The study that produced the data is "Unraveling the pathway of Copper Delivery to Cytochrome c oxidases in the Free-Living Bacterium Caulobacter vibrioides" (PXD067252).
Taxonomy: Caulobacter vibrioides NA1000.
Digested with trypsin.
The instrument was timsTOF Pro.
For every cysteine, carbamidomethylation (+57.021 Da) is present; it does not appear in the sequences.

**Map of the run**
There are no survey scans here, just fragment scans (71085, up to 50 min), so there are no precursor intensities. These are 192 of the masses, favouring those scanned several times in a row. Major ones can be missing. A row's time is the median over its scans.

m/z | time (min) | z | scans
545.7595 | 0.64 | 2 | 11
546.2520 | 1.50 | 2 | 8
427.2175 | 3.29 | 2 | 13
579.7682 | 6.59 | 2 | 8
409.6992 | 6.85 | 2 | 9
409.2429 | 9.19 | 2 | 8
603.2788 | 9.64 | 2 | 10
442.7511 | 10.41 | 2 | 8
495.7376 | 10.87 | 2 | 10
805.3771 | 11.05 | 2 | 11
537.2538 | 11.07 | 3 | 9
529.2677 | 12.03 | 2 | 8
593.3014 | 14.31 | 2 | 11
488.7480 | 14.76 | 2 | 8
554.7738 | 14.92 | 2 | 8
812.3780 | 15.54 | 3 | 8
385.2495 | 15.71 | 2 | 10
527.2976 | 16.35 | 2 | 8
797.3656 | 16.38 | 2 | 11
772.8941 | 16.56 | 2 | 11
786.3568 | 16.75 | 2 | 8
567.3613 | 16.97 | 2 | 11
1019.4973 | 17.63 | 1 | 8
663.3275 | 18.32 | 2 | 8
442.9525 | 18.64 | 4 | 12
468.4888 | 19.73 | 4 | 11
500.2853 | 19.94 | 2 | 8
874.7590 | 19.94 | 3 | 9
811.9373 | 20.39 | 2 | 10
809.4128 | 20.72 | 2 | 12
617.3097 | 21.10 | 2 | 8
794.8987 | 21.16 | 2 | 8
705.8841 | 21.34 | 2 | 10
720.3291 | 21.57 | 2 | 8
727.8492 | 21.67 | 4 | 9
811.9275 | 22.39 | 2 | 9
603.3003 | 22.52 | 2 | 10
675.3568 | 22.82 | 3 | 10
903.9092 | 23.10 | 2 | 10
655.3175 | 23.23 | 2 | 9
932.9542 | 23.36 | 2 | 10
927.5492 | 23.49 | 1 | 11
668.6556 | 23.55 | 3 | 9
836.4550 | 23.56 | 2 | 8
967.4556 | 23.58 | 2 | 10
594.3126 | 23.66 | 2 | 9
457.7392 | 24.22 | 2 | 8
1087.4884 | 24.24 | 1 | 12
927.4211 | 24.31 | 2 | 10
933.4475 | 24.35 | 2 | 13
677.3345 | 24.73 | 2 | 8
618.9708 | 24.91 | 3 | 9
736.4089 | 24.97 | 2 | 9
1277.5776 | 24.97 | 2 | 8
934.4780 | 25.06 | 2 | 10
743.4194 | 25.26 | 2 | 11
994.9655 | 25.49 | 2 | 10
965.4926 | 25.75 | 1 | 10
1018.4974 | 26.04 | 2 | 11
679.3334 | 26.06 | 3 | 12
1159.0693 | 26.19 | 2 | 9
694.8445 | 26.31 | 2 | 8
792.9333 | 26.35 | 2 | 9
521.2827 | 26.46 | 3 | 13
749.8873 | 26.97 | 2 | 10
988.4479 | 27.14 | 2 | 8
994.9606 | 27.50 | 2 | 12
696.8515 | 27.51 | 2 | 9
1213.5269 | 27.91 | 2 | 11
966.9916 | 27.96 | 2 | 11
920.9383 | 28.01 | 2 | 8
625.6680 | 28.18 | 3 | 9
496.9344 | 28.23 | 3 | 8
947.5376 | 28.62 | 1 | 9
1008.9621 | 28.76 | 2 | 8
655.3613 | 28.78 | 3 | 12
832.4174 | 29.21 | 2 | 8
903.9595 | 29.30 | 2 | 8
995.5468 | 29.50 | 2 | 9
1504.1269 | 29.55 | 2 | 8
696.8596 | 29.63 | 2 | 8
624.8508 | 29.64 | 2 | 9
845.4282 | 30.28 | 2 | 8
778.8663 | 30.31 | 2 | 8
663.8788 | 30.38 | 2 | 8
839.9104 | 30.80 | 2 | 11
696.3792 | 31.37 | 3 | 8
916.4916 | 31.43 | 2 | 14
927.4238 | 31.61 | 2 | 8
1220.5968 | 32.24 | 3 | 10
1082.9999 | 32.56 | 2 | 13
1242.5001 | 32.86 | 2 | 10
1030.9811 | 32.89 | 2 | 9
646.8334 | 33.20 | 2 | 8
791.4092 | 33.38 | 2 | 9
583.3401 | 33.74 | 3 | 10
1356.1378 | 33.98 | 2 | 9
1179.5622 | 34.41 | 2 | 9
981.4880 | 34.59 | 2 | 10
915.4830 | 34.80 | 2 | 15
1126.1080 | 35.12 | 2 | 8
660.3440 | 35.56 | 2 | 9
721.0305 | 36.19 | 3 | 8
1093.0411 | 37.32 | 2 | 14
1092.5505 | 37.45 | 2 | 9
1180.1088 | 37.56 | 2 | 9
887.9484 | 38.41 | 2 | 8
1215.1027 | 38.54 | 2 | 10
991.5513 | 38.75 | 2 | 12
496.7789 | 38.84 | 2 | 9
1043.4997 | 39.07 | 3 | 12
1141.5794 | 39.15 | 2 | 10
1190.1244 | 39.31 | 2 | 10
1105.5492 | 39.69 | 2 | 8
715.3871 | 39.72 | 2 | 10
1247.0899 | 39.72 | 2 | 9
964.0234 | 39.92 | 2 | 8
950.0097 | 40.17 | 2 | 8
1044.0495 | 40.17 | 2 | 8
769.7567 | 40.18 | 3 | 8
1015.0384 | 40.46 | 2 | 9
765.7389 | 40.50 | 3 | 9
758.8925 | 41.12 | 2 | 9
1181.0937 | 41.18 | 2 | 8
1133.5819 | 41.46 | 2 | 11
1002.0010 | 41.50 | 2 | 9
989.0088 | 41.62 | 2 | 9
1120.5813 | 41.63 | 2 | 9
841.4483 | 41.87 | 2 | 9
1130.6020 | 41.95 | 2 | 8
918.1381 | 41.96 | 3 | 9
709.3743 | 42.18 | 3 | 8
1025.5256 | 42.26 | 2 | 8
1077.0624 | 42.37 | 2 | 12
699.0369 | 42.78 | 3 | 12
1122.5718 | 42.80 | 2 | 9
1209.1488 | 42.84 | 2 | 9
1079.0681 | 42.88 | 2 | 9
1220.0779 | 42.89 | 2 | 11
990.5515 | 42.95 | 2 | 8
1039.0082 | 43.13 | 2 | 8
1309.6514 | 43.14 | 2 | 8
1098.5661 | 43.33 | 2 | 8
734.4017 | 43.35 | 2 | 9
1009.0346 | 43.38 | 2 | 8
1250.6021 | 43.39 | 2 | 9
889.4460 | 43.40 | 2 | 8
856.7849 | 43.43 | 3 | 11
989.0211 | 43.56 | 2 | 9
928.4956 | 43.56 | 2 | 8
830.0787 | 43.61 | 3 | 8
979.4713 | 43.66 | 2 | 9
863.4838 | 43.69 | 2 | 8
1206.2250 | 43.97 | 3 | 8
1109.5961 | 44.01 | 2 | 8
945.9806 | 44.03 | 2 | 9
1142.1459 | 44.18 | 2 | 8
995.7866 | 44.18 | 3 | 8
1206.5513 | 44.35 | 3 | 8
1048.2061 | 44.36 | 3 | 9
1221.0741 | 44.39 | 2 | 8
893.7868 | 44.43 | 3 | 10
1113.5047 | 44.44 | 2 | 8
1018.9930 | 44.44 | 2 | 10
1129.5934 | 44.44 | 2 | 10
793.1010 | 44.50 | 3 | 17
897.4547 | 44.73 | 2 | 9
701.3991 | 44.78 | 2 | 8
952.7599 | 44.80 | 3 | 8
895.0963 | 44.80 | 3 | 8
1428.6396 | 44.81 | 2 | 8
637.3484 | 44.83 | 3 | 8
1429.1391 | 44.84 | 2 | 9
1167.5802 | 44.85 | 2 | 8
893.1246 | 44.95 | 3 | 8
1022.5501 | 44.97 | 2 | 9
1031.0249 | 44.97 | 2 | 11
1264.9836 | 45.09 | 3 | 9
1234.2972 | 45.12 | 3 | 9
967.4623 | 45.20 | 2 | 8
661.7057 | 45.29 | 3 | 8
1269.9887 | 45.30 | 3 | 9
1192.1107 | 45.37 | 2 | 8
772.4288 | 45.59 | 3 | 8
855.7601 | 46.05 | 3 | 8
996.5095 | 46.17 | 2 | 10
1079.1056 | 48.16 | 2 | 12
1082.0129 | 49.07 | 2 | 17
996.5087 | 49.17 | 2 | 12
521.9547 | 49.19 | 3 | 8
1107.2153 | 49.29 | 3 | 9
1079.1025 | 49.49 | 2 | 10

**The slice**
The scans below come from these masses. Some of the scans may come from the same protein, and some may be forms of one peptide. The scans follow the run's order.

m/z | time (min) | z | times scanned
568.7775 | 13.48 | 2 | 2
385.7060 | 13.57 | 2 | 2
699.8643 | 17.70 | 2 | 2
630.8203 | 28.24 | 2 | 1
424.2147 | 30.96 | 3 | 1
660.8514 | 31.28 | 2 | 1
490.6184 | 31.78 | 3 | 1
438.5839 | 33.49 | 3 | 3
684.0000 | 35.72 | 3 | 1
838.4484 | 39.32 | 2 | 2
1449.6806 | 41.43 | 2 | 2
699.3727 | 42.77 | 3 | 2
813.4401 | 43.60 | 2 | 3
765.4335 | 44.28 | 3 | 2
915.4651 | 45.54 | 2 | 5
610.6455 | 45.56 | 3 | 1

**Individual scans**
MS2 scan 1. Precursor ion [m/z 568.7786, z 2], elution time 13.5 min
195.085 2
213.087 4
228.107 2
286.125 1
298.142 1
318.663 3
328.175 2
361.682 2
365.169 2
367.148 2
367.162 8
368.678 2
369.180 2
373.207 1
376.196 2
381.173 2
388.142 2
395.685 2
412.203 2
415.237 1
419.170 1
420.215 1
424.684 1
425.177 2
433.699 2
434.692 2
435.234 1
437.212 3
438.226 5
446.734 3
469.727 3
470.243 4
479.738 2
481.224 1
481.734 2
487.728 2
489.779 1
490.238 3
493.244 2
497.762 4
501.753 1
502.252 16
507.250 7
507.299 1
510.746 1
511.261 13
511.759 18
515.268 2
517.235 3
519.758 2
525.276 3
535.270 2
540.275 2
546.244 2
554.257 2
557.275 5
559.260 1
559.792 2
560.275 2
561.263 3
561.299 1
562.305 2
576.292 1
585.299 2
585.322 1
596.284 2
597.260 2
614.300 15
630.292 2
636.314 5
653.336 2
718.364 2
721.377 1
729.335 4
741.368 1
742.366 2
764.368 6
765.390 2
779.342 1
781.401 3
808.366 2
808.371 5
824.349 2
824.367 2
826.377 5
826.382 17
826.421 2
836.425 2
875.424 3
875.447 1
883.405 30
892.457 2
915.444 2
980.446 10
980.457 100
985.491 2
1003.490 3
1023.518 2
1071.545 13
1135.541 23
Proposed sequence: GVPGPDGSHTGR
Probability: 0.99
From: 2,5-dioxovalerate dehydrogenase (CCNA_02881, A0A0H3CBS0)
Labelled peaks: 980.457 = y10 | 883.405 = y9 | 826.382 = y8 | 614.300 = y6 | 367.162 = internal PGPD | 557.275 = y5 | 808.371 = y8-H2O | 470.243 = y4 | 213.087 = internal PD | 729.335 = y7 | 481.734 = y10-H2O²⁺ | 540.275 = y11²⁺ | 365.169 = y7²⁺ | 433.699 = y9-NH3²⁺ | 596.284 = y6-H2O

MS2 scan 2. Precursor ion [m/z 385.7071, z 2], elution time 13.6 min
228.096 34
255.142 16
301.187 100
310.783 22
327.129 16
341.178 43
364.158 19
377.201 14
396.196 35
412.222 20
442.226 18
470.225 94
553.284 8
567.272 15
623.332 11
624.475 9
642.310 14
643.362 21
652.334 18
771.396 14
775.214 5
Proposed sequence: EPDKPGK
Probability: 0.60
From: Fructose-1,6-bisphosphatase class 1 (fbp, Q9A8G9), if the peptide is right
Labelled peaks: 301.187 = y3 | 470.225 = b4 | 442.226 = a4 | 567.272 = b5

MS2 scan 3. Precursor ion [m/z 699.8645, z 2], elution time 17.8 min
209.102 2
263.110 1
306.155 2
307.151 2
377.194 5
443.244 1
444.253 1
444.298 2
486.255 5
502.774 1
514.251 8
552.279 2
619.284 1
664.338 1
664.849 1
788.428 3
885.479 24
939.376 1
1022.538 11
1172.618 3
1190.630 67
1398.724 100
Proposed sequence: AHPAHPGASELVGR
Probability: 0.99
From: 2,5-dioxovalerate dehydrogenase (CCNA_02881, A0A0H3CBS0)
Labelled peaks: 1398.724 = precursor | 1190.630 = y12 | 885.479 = y9 | 1022.538 = y10 | 514.251 = b5 | 486.255 = a5 | 377.194 = b4 | 1172.618 = y12-H2O | 788.428 = y8 | 306.155 = b3 | 209.102 = b2 | 444.298 = y4 | 502.774 = y10-H2O²⁺ | 443.244 = y9²⁺

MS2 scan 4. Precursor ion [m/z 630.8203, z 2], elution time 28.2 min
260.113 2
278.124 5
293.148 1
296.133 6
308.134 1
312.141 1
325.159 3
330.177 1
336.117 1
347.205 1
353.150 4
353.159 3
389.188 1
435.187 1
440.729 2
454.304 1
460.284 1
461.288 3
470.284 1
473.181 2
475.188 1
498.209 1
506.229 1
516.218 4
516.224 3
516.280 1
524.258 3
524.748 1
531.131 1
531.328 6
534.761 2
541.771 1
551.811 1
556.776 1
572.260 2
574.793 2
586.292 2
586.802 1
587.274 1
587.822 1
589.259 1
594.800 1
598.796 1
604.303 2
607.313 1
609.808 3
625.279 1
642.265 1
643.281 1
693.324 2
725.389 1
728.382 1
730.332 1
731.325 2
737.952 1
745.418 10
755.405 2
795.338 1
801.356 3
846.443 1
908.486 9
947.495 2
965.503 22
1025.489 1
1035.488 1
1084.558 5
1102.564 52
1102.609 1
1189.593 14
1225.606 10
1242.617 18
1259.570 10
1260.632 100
Proposed sequence: ASHGYDVALTAR
Probability: 0.99
From: Ketoacyl reductase hetN (hetN, A0A0H3C620)
Labelled peaks: 1260.632 = precursor | 1102.564 = y10 | 965.503 = y9 | 1189.593 = y11 | 745.418 = y7 | 908.486 = y8 | 296.133 = b3 | 531.328 = y5 | 1084.558 = y10-H2O | 278.124 = b3-H2O | 516.218 = b5 | 801.356 = b8 | 353.159 = b4 | 325.159 = a4 | 586.292 = y11-H2O²⁺ | 534.761 = b11-H2O²⁺ | 947.495 = y9-H2O | 460.284 = y4 | 498.209 = b5-H2O | 330.177 = y3-NH3 | 347.205 = y3 | 435.187 = internal GYDV | 336.117 = internal GYD | 728.382 = y7-NH3

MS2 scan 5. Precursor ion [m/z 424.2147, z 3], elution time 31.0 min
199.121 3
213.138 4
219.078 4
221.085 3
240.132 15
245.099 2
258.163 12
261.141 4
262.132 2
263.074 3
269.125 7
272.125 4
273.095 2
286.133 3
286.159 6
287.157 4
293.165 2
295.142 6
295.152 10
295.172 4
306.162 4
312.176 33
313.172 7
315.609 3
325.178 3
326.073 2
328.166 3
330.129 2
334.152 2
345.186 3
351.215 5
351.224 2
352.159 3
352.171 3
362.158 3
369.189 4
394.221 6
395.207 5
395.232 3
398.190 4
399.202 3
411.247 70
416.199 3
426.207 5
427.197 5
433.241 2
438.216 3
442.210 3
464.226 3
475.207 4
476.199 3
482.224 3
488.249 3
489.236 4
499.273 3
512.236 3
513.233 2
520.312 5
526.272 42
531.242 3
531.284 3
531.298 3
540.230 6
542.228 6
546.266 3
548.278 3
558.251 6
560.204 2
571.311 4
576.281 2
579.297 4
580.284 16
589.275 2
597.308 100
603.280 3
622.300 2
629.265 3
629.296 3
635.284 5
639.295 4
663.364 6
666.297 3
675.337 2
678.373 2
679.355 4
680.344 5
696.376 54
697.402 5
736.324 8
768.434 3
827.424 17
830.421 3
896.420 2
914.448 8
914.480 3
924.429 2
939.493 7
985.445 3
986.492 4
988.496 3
Proposed sequence: WVASMVADVHR
Probability: 0.99
From: Fructose-1,6-bisphosphatase class 1 (fbp, Q9A8G9)
Labelled peaks: 597.308 = y5 | 411.247 = y3 | 696.376 = y6 | 526.272 = y4 | 312.176 = y2 | 827.424 = y7 | 580.284 = y5-NH3 | 258.163 = a2 | 295.152 = y2-NH3 | 914.448 = y8 | 394.221 = y3-NH3 | 426.207 = b4-H2O | 579.297 = y5-H2O | 679.355 = y6-NH3 | 219.078 = internal SM | 352.159 = internal DVH | 678.373 = y6-H2O

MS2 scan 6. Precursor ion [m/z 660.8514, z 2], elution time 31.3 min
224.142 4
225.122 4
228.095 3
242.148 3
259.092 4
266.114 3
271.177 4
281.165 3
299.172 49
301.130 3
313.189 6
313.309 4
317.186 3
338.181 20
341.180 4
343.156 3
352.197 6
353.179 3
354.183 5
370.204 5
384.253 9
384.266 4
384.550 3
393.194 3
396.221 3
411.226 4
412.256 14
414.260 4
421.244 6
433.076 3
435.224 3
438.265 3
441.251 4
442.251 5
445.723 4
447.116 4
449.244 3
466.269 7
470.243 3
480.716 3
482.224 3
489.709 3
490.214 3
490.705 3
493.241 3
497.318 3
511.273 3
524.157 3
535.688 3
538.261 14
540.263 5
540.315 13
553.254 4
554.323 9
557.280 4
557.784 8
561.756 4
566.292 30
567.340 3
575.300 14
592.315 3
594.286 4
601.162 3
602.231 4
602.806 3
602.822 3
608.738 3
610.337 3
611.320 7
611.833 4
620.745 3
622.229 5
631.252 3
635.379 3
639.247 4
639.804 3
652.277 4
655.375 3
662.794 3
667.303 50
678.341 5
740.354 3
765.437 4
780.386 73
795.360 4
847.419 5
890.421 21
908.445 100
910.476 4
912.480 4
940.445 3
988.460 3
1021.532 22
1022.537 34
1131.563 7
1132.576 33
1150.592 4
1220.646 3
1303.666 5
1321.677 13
Proposed sequence: VAQIQLEEAYR isolated at M+1
Probability: 0.90
From: Cytochrome P450 CypX (CCNA_00995, A0A0H3C733)
Labelled peaks: 908.445 = y7 | 780.386 = y6 | 667.303 = y5 | 299.172 = b3 | 1022.537 = y8 13C | 1132.576 = y9-NH3 | 566.292 = y9-H2O²⁺ | 1021.532 = y8 | 338.181 = y2 | 538.261 = y4 | 575.300 = y9²⁺ | 412.256 = b4 | 540.315 = b5 | 1131.563 = y9-H2O | 313.189 = internal AQI | 271.177 = a3 | 445.723 = y7-H2O²⁺ | 259.092 = internal EE | 242.148 = internal QI | 635.379 = b6-H2O | 281.165 = b3-H2O | 1220.646 = y10 | 511.273 = y8²⁺

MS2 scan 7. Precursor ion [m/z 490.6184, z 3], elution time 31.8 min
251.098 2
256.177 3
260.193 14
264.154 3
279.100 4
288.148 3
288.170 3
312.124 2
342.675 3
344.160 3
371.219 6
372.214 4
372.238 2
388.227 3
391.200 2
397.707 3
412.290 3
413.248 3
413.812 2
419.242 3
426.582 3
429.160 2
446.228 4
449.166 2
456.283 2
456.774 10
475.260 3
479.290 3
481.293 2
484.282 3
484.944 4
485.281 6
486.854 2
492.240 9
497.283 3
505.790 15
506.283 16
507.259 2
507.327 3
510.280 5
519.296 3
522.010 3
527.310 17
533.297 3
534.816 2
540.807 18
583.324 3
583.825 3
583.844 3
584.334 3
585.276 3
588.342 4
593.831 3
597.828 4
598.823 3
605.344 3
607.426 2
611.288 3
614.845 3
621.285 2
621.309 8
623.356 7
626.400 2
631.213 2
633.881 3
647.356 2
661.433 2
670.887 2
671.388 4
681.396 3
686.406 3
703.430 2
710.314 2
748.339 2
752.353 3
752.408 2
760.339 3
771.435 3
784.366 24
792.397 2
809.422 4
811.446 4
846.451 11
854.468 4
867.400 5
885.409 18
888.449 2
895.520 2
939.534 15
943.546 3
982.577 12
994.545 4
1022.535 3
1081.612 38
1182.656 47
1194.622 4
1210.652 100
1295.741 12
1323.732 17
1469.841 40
Proposed sequence: RVDRLEGLAAEIK
Probability: 0.98
From: Ketoacyl reductase hetN (hetN, A0A0H3C620)
Labelled peaks: 1210.652 = b11 | 1182.656 = a11 | 1469.841 = precursor | 1081.612 = b10 | 1323.732 = b12 | 527.310 = b4 | 939.534 = b8 | 505.790 = b9²⁺ | 260.193 = y2 | 1295.741 = y12-H2O | 623.356 = b5-NH3 | 485.281 = precursor-NH3³⁺ 13C | 510.280 = b4-NH3 | 809.422 = b7-NH3 | 484.944 = precursor-NH3³⁺ | 372.214 = y3-NH3 | 256.177 = b2 | 943.546 = y9 | 264.154 = b4²⁺ | 497.283 = b9-NH3²⁺ | 752.408 = b6-NH3

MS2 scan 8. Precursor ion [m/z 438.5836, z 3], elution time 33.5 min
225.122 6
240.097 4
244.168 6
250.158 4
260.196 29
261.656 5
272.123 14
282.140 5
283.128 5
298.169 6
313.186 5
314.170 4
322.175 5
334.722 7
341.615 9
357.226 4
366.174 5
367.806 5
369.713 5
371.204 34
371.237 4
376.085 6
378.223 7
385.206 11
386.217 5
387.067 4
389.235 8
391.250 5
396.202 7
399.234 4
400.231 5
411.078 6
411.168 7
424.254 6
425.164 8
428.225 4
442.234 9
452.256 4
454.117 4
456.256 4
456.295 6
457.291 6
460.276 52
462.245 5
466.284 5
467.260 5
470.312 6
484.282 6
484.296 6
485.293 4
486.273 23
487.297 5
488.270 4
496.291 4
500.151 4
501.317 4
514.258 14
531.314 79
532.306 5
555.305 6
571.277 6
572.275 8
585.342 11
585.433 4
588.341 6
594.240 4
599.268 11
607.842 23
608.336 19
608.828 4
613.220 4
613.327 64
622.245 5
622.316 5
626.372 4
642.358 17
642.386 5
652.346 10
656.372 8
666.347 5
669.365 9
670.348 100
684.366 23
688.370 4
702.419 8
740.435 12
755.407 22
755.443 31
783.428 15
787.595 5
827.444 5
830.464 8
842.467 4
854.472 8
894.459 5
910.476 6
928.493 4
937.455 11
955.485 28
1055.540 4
Relative to scan 7, this peptide measures about 156.10 Da lighter. Shared peaks include that scan's y2. Shifted by that mass: scan 7's b4 to 371.204 (b3 here), b8 to 783.428 (b7 here).
Proposed sequence: VDRLEGLAAEIK
Probability: 0.99
From: Ketoacyl reductase hetN (hetN, A0A0H3C620)
Labelled peaks: 670.348 = b6 | 531.314 = y5 | 613.327 = b5 | 460.276 = y4 | 371.204 = b3 | 755.443 = a7 | 260.196 = y2 | 607.842 = y11²⁺ | 642.358 = a6 | 783.428 = b7 | 272.123 = internal AAE | 514.258 = internal DRLE | 385.206 = internal LAAE | 652.346 = b6-H2O | 854.472 = b8 | 389.235 = y3 | 830.464 = y8 | 484.282 = b4 | 456.295 = a4 | 298.169 = b5-H2O²⁺ | 466.284 = b4-H2O | 313.186 = internal GLAA | 467.260 = b4-NH3 | 314.170 = internal AEI | 456.256 = internal RLEG | 399.234 = internal RLE

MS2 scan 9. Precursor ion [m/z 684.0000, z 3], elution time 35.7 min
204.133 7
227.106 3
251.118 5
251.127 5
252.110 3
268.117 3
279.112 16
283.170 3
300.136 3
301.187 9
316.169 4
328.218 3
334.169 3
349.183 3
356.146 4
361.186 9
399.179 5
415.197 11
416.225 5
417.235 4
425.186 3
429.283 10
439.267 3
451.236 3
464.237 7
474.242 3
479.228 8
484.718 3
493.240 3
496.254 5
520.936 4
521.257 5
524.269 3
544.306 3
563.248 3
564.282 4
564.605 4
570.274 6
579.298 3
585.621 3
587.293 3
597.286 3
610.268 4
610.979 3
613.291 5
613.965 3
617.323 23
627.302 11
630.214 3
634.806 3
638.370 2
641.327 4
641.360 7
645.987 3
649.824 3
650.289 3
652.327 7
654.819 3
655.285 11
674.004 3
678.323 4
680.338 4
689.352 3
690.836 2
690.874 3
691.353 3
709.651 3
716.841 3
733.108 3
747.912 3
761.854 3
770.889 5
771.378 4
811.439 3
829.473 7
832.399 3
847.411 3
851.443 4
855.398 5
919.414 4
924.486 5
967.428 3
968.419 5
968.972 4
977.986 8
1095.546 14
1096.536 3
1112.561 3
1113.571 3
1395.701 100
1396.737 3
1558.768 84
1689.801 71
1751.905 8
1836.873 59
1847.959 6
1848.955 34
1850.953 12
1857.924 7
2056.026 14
Proposed sequence: GGVFMYPWDAREPDKPGK
Probability: 0.99
From: Fructose-1,6-bisphosphatase class 1 (fbp, Q9A8G9)
Labelled peaks: 1395.701 = y12 | 1558.768 = y13 | 1689.801 = y14 | 1836.873 = y15 | 1095.546 = y10-NH3 | 655.285 = b6 | 429.283 = y4 | 361.186 = b4 | 301.187 = y3 | 641.360 = y6 | 204.133 = y2 | 770.889 = y13-H2O²⁺ | 678.323 = precursor-NH3³⁺ | 771.378 = y13-NH3²⁺ | 1113.571 = y10 13C | 689.352 = y12-H2O²⁺ | 649.824 = y11²⁺ | 1112.561 = y10 | 645.987 = y16³⁺ | 544.306 = y5

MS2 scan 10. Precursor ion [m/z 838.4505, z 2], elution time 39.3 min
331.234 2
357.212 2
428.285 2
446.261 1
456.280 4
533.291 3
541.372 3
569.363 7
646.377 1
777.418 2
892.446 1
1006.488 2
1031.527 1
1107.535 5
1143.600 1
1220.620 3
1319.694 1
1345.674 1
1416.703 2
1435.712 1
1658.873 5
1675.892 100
Proposed sequence: KLDVITNDMLSDALK
Probability: 0.99
From: Fructose-1,6-bisphosphatase class 1 (fbp, Q9A8G9)
Labelled peaks: 1675.892 = precursor | 569.363 = b5 | 1107.535 = y10 | 456.280 = b4 | 541.372 = a5 | 533.291 = y5 | 1220.620 = y11 | 428.285 = a4 | 1416.703 = b13 | 357.212 = b3 | 777.418 = y7 | 331.234 = y3 | 1006.488 = y9 | 646.377 = y6 | 446.261 = y4 | 892.446 = y8 | 1143.600 = b10 | 1319.694 = y12 | 1345.674 = b12

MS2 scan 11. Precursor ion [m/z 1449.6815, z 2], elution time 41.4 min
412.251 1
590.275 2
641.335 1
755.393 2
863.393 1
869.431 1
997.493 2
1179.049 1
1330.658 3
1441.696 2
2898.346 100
Proposed sequence: EVDALINNAGYGLPGTYDATSWEDQAK
Probability: 0.60
From: Ketoacyl reductase hetN (hetN, A0A0H3C620), if the peptide is right
Labelled peaks: 2898.346 = precursor | 1330.658 = b13 | 755.393 = b7 | 590.275 = y5 | 997.493 = b10 | 863.393 = y7 | 869.431 = b8

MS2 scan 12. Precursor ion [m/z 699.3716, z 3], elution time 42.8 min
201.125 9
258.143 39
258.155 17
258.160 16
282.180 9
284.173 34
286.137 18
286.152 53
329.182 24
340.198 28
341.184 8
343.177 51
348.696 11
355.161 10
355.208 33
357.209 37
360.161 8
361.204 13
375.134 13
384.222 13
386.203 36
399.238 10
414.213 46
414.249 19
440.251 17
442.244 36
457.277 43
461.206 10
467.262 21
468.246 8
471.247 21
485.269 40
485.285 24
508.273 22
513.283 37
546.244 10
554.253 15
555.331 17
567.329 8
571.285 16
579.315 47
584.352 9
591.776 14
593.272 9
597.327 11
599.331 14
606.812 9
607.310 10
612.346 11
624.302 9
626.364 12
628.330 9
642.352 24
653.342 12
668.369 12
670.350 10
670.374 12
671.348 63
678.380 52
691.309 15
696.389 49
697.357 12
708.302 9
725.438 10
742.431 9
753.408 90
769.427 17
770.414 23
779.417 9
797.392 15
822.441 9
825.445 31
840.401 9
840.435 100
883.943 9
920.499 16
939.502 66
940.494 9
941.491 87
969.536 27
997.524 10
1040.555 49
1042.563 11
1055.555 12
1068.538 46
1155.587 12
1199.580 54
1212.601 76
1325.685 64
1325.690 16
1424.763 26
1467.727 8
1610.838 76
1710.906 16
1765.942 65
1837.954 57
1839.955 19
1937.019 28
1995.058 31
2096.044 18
Proposed sequence: unidentified
Part of the spectrum fits: TGVAGVWVIGDVTSGPMLAHK/3 at m/z 699.04, with 258.143 = b3 | 284.173 = y2 | 329.182 = b4 | 355.208 = y3 | 386.203 = b5 | 485.269 = b6 | 599.331 = y5 | 671.348 = b7 | 696.389 = y6 | 753.408 = y7 | 840.435 = y8 | 941.491 = y9 | 1040.555 = y10 | 1055.555 = b11 | 1155.587 = y11 | 1212.601 = y12 | 1325.690 = y13 | 1424.763 = y14 | 1610.838 = y15 | 1837.954 = y18 | 1937.019 = y19

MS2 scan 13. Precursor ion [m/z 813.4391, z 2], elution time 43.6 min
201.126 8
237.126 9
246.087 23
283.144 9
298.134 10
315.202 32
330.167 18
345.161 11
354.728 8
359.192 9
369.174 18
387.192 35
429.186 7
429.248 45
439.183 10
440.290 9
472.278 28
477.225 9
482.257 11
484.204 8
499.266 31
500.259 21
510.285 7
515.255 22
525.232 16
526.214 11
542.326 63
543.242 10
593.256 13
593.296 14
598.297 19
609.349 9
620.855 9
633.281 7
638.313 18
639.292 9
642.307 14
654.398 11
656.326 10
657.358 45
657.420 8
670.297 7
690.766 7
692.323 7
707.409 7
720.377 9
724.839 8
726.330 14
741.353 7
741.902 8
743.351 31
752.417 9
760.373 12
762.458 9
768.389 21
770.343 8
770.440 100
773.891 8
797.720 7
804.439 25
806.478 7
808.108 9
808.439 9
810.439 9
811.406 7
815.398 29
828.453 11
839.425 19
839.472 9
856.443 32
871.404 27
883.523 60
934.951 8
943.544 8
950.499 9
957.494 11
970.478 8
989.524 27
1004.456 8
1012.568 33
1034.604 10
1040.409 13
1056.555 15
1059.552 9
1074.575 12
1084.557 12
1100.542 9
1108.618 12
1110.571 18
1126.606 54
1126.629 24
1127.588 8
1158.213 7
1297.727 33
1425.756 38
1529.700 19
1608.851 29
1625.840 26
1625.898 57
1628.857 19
Proposed sequence: SIEGLNEILDINPAK
Probability: 0.99
From: Fructose-1,6-bisphosphatase class 1 (fbp, Q9A8G9)
Labelled peaks: 770.440 = y7 | 542.326 = y5 | 883.523 = y8 | 1126.606 = y10 | 657.358 = y6 | 429.248 = y4 | 1425.756 = y13 | 387.192 = b4 | 1012.568 = y9 | 856.443 = b8 | 315.202 = y3 | 743.351 = b7 | 804.439 = precursor-H2O²⁺ | 839.425 = b8-NH3 | 369.174 = b4-H2O | 330.167 = b3 | 1056.555 = a10 | 726.330 = b7-NH3 | 1084.557 = b10 | 1108.618 = y10-H2O | 482.257 = b5-H2O | 359.192 = a4 | 752.417 = y7-H2O | 201.126 = b2

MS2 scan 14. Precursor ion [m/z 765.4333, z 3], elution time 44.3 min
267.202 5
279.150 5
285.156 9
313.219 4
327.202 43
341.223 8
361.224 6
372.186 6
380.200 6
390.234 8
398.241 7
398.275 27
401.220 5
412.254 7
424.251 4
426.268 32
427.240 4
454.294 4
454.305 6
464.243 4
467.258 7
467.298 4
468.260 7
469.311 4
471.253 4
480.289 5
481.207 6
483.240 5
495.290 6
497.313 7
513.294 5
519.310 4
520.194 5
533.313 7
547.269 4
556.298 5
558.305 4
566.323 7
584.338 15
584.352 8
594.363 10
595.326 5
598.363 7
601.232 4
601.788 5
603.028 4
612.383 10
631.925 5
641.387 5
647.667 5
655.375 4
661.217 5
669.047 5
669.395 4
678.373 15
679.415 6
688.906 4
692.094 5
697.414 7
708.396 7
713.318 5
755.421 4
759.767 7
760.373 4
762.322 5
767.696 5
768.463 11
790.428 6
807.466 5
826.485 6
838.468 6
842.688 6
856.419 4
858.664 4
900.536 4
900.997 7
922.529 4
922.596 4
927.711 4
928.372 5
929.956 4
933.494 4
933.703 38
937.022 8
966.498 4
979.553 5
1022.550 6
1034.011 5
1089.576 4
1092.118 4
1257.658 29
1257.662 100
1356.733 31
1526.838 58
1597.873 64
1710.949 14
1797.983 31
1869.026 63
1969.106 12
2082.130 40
Proposed sequence: IVNVASLAGLVPGAAGHTLYAATK
Probability: 0.90
From: Ketoacyl reductase hetN (hetN, A0A0H3C620)
Labelled peaks: 1597.873 = y17 | 1869.026 = y20 | 1526.838 = y16 | 327.202 = b3 | 2082.130 = y22 | 426.268 = b4 | 1797.983 = y19 | 1356.733 = y14 | 1257.658 = y13 | 398.275 = a4 | 584.338 = b6 | 1710.949 = y18 | 768.463 = b8 | 285.156 = internal NVA | 390.234 = y4 | 697.414 = b7 | 759.767 = precursor-NH3³⁺ | 566.323 = b6-H2O | 497.313 = b5 | 372.186 = internal NVAS | 790.428 = y17-H2O²⁺ | 679.415 = b7-H2O | 480.289 = b5-NH3 | 979.553 = b21-H2O²⁺ | 807.466 = b9-H2O | 755.421 = b17-H2O²⁺ | 469.311 = a5

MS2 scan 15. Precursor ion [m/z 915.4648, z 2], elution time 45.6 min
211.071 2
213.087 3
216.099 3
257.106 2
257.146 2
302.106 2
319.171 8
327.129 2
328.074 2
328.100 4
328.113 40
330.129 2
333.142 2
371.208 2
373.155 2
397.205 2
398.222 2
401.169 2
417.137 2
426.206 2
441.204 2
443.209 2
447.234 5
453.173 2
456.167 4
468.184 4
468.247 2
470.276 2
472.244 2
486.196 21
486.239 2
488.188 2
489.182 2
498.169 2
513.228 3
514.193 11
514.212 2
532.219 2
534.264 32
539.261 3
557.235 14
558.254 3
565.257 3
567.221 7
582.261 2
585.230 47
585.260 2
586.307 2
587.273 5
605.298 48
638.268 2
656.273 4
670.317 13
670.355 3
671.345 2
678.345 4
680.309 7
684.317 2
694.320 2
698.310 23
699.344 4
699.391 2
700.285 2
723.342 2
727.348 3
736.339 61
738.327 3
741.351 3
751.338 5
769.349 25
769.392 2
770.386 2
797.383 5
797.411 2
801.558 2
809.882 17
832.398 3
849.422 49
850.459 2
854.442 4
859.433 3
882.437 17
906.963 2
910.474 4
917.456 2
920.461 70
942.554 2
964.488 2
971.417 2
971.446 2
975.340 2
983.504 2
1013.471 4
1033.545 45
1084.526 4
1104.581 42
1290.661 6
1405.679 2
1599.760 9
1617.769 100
Proposed sequence: IVPDDWALALMASQGSR
Probability: 0.99
From: Ketoacyl reductase hetN (hetN, A0A0H3C620)
Labelled peaks: 1617.769 = y15 | 920.461 = y9 | 736.339 = y7 | 849.422 = y8 | 605.298 = y6 | 585.230 = internal PDDWA | 1033.545 = y10 | 1104.581 = y11 | 328.113 = internal PDD | 534.264 = y5 | 698.310 = internal PDDWAL | 514.193 = internal PDDW | 1599.760 = y15-H2O | 319.171 = y3 | 1290.661 = y12 | 447.234 = y4 | 797.383 = b7 | 910.474 = b8 | 832.398 = y8-NH3 | 213.087 = internal PD | 216.099 = internal SQ | 371.208 = internal WAL | 769.392 = a7 | 1405.679 = y13

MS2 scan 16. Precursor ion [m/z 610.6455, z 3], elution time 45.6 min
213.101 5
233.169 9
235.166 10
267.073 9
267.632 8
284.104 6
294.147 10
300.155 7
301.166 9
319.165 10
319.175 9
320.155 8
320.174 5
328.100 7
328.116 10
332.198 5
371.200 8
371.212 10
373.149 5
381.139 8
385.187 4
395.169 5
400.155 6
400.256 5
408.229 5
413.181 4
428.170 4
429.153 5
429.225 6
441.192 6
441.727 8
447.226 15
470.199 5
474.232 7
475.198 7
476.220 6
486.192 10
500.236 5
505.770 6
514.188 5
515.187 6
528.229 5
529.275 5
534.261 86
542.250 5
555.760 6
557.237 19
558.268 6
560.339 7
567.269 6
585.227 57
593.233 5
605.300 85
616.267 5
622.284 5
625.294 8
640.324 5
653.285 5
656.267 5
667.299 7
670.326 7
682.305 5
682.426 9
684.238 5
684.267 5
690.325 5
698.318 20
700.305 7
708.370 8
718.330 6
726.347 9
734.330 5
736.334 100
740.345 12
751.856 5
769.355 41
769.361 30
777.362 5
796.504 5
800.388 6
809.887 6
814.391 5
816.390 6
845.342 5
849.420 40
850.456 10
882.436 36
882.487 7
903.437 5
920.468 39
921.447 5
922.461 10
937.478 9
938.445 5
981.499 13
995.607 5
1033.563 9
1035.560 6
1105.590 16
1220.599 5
The same neutral mass as scan 15, in a different charge state and at about the same time. The peaks in common include that scan's y3, y4, y5, y6, y7, y8, y9 and y10.
Proposed sequence: IVPDDWALALMASQGSR
Probability: 0.99
From: Ketoacyl reductase hetN (hetN, A0A0H3C620)
Labelled peaks: 736.334 = y7 | 534.261 = y5 | 605.300 = y6 | 585.227 = internal PDDWA | 849.420 = y8 | 920.468 = y9 | 447.226 = y4 | 981.499 = b9 | 294.147 = y6-H2O²⁺ | 301.166 = y3-H2O | 319.175 = y3 | 1033.563 = y10 | 726.347 = b6 | 267.632 = y5²⁺ | 429.225 = y4-H2O | 800.388 = y15-H2O²⁺ | 718.330 = y7-H2O | 514.188 = internal PDDW | 903.437 = y9-NH3 | 373.149 = internal DWA | 751.856 = y14-H2O²⁺

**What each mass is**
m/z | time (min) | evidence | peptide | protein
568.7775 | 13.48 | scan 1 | GVPGPDGSHTGR | 2,5-dioxovalerate dehydrogenase (A0A0H3CBS0)
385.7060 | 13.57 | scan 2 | EPDKPGK (uncertain) | fbp, if the peptide is right
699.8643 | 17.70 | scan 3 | AHPAHPGASELVGR | 2,5-dioxovalerate dehydrogenase (A0A0H3CBS0)
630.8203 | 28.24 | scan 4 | ASHGYDVALTAR | hetN
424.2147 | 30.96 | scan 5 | WVASMVADVHR | fbp
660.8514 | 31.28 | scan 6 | VAQIQLEEAYR isolated at M+1 | Cytochrome P450 CypX (A0A0H3C733)
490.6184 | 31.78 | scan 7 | RVDRLEGLAAEIK | hetN
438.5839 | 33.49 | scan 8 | VDRLEGLAAEIK | hetN
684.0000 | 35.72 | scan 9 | GGVFMYPWDAREPDKPGK | fbp
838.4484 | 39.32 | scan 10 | KLDVITNDMLSDALK | fbp
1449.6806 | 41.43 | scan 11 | EVDALINNAGYGLPGTYDATSWEDQAK (uncertain) | hetN, if the peptide is right
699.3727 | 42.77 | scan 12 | unknown | -
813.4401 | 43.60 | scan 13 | SIEGLNEILDINPAK | fbp
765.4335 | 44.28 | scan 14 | IVNVASLAGLVPGAAGHTLYAATK | hetN
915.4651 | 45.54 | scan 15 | IVPDDWALALMASQGSR | hetN
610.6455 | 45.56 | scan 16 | IVPDDWALALMASQGSR | hetN

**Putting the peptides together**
- Scans 1 and 3: 2 peptides of 2,5-dioxovalerate dehydrogenase (CCNA_02881, A0A0H3CBS0). These scans cover residues 186-199 and 364-375 of its 528 residues.
- Scans 4, 7, 8, 14, 15 and 16: 5 peptides of Ketoacyl reductase hetN (hetN, A0A0H3C620). These scans cover residues 24-48, 135-158 and 246-262 of its 266 residues. Scan 11 may belong here too.
- Scans 5, 9, 10 and 13: 4 peptides of Fructose-1,6-bisphosphatase class 1 (fbp, Q9A8G9). These scans cover residues 73-87, 244-254, 259-276 and 297-311 of its 336 residues. Scan 2 may belong here too.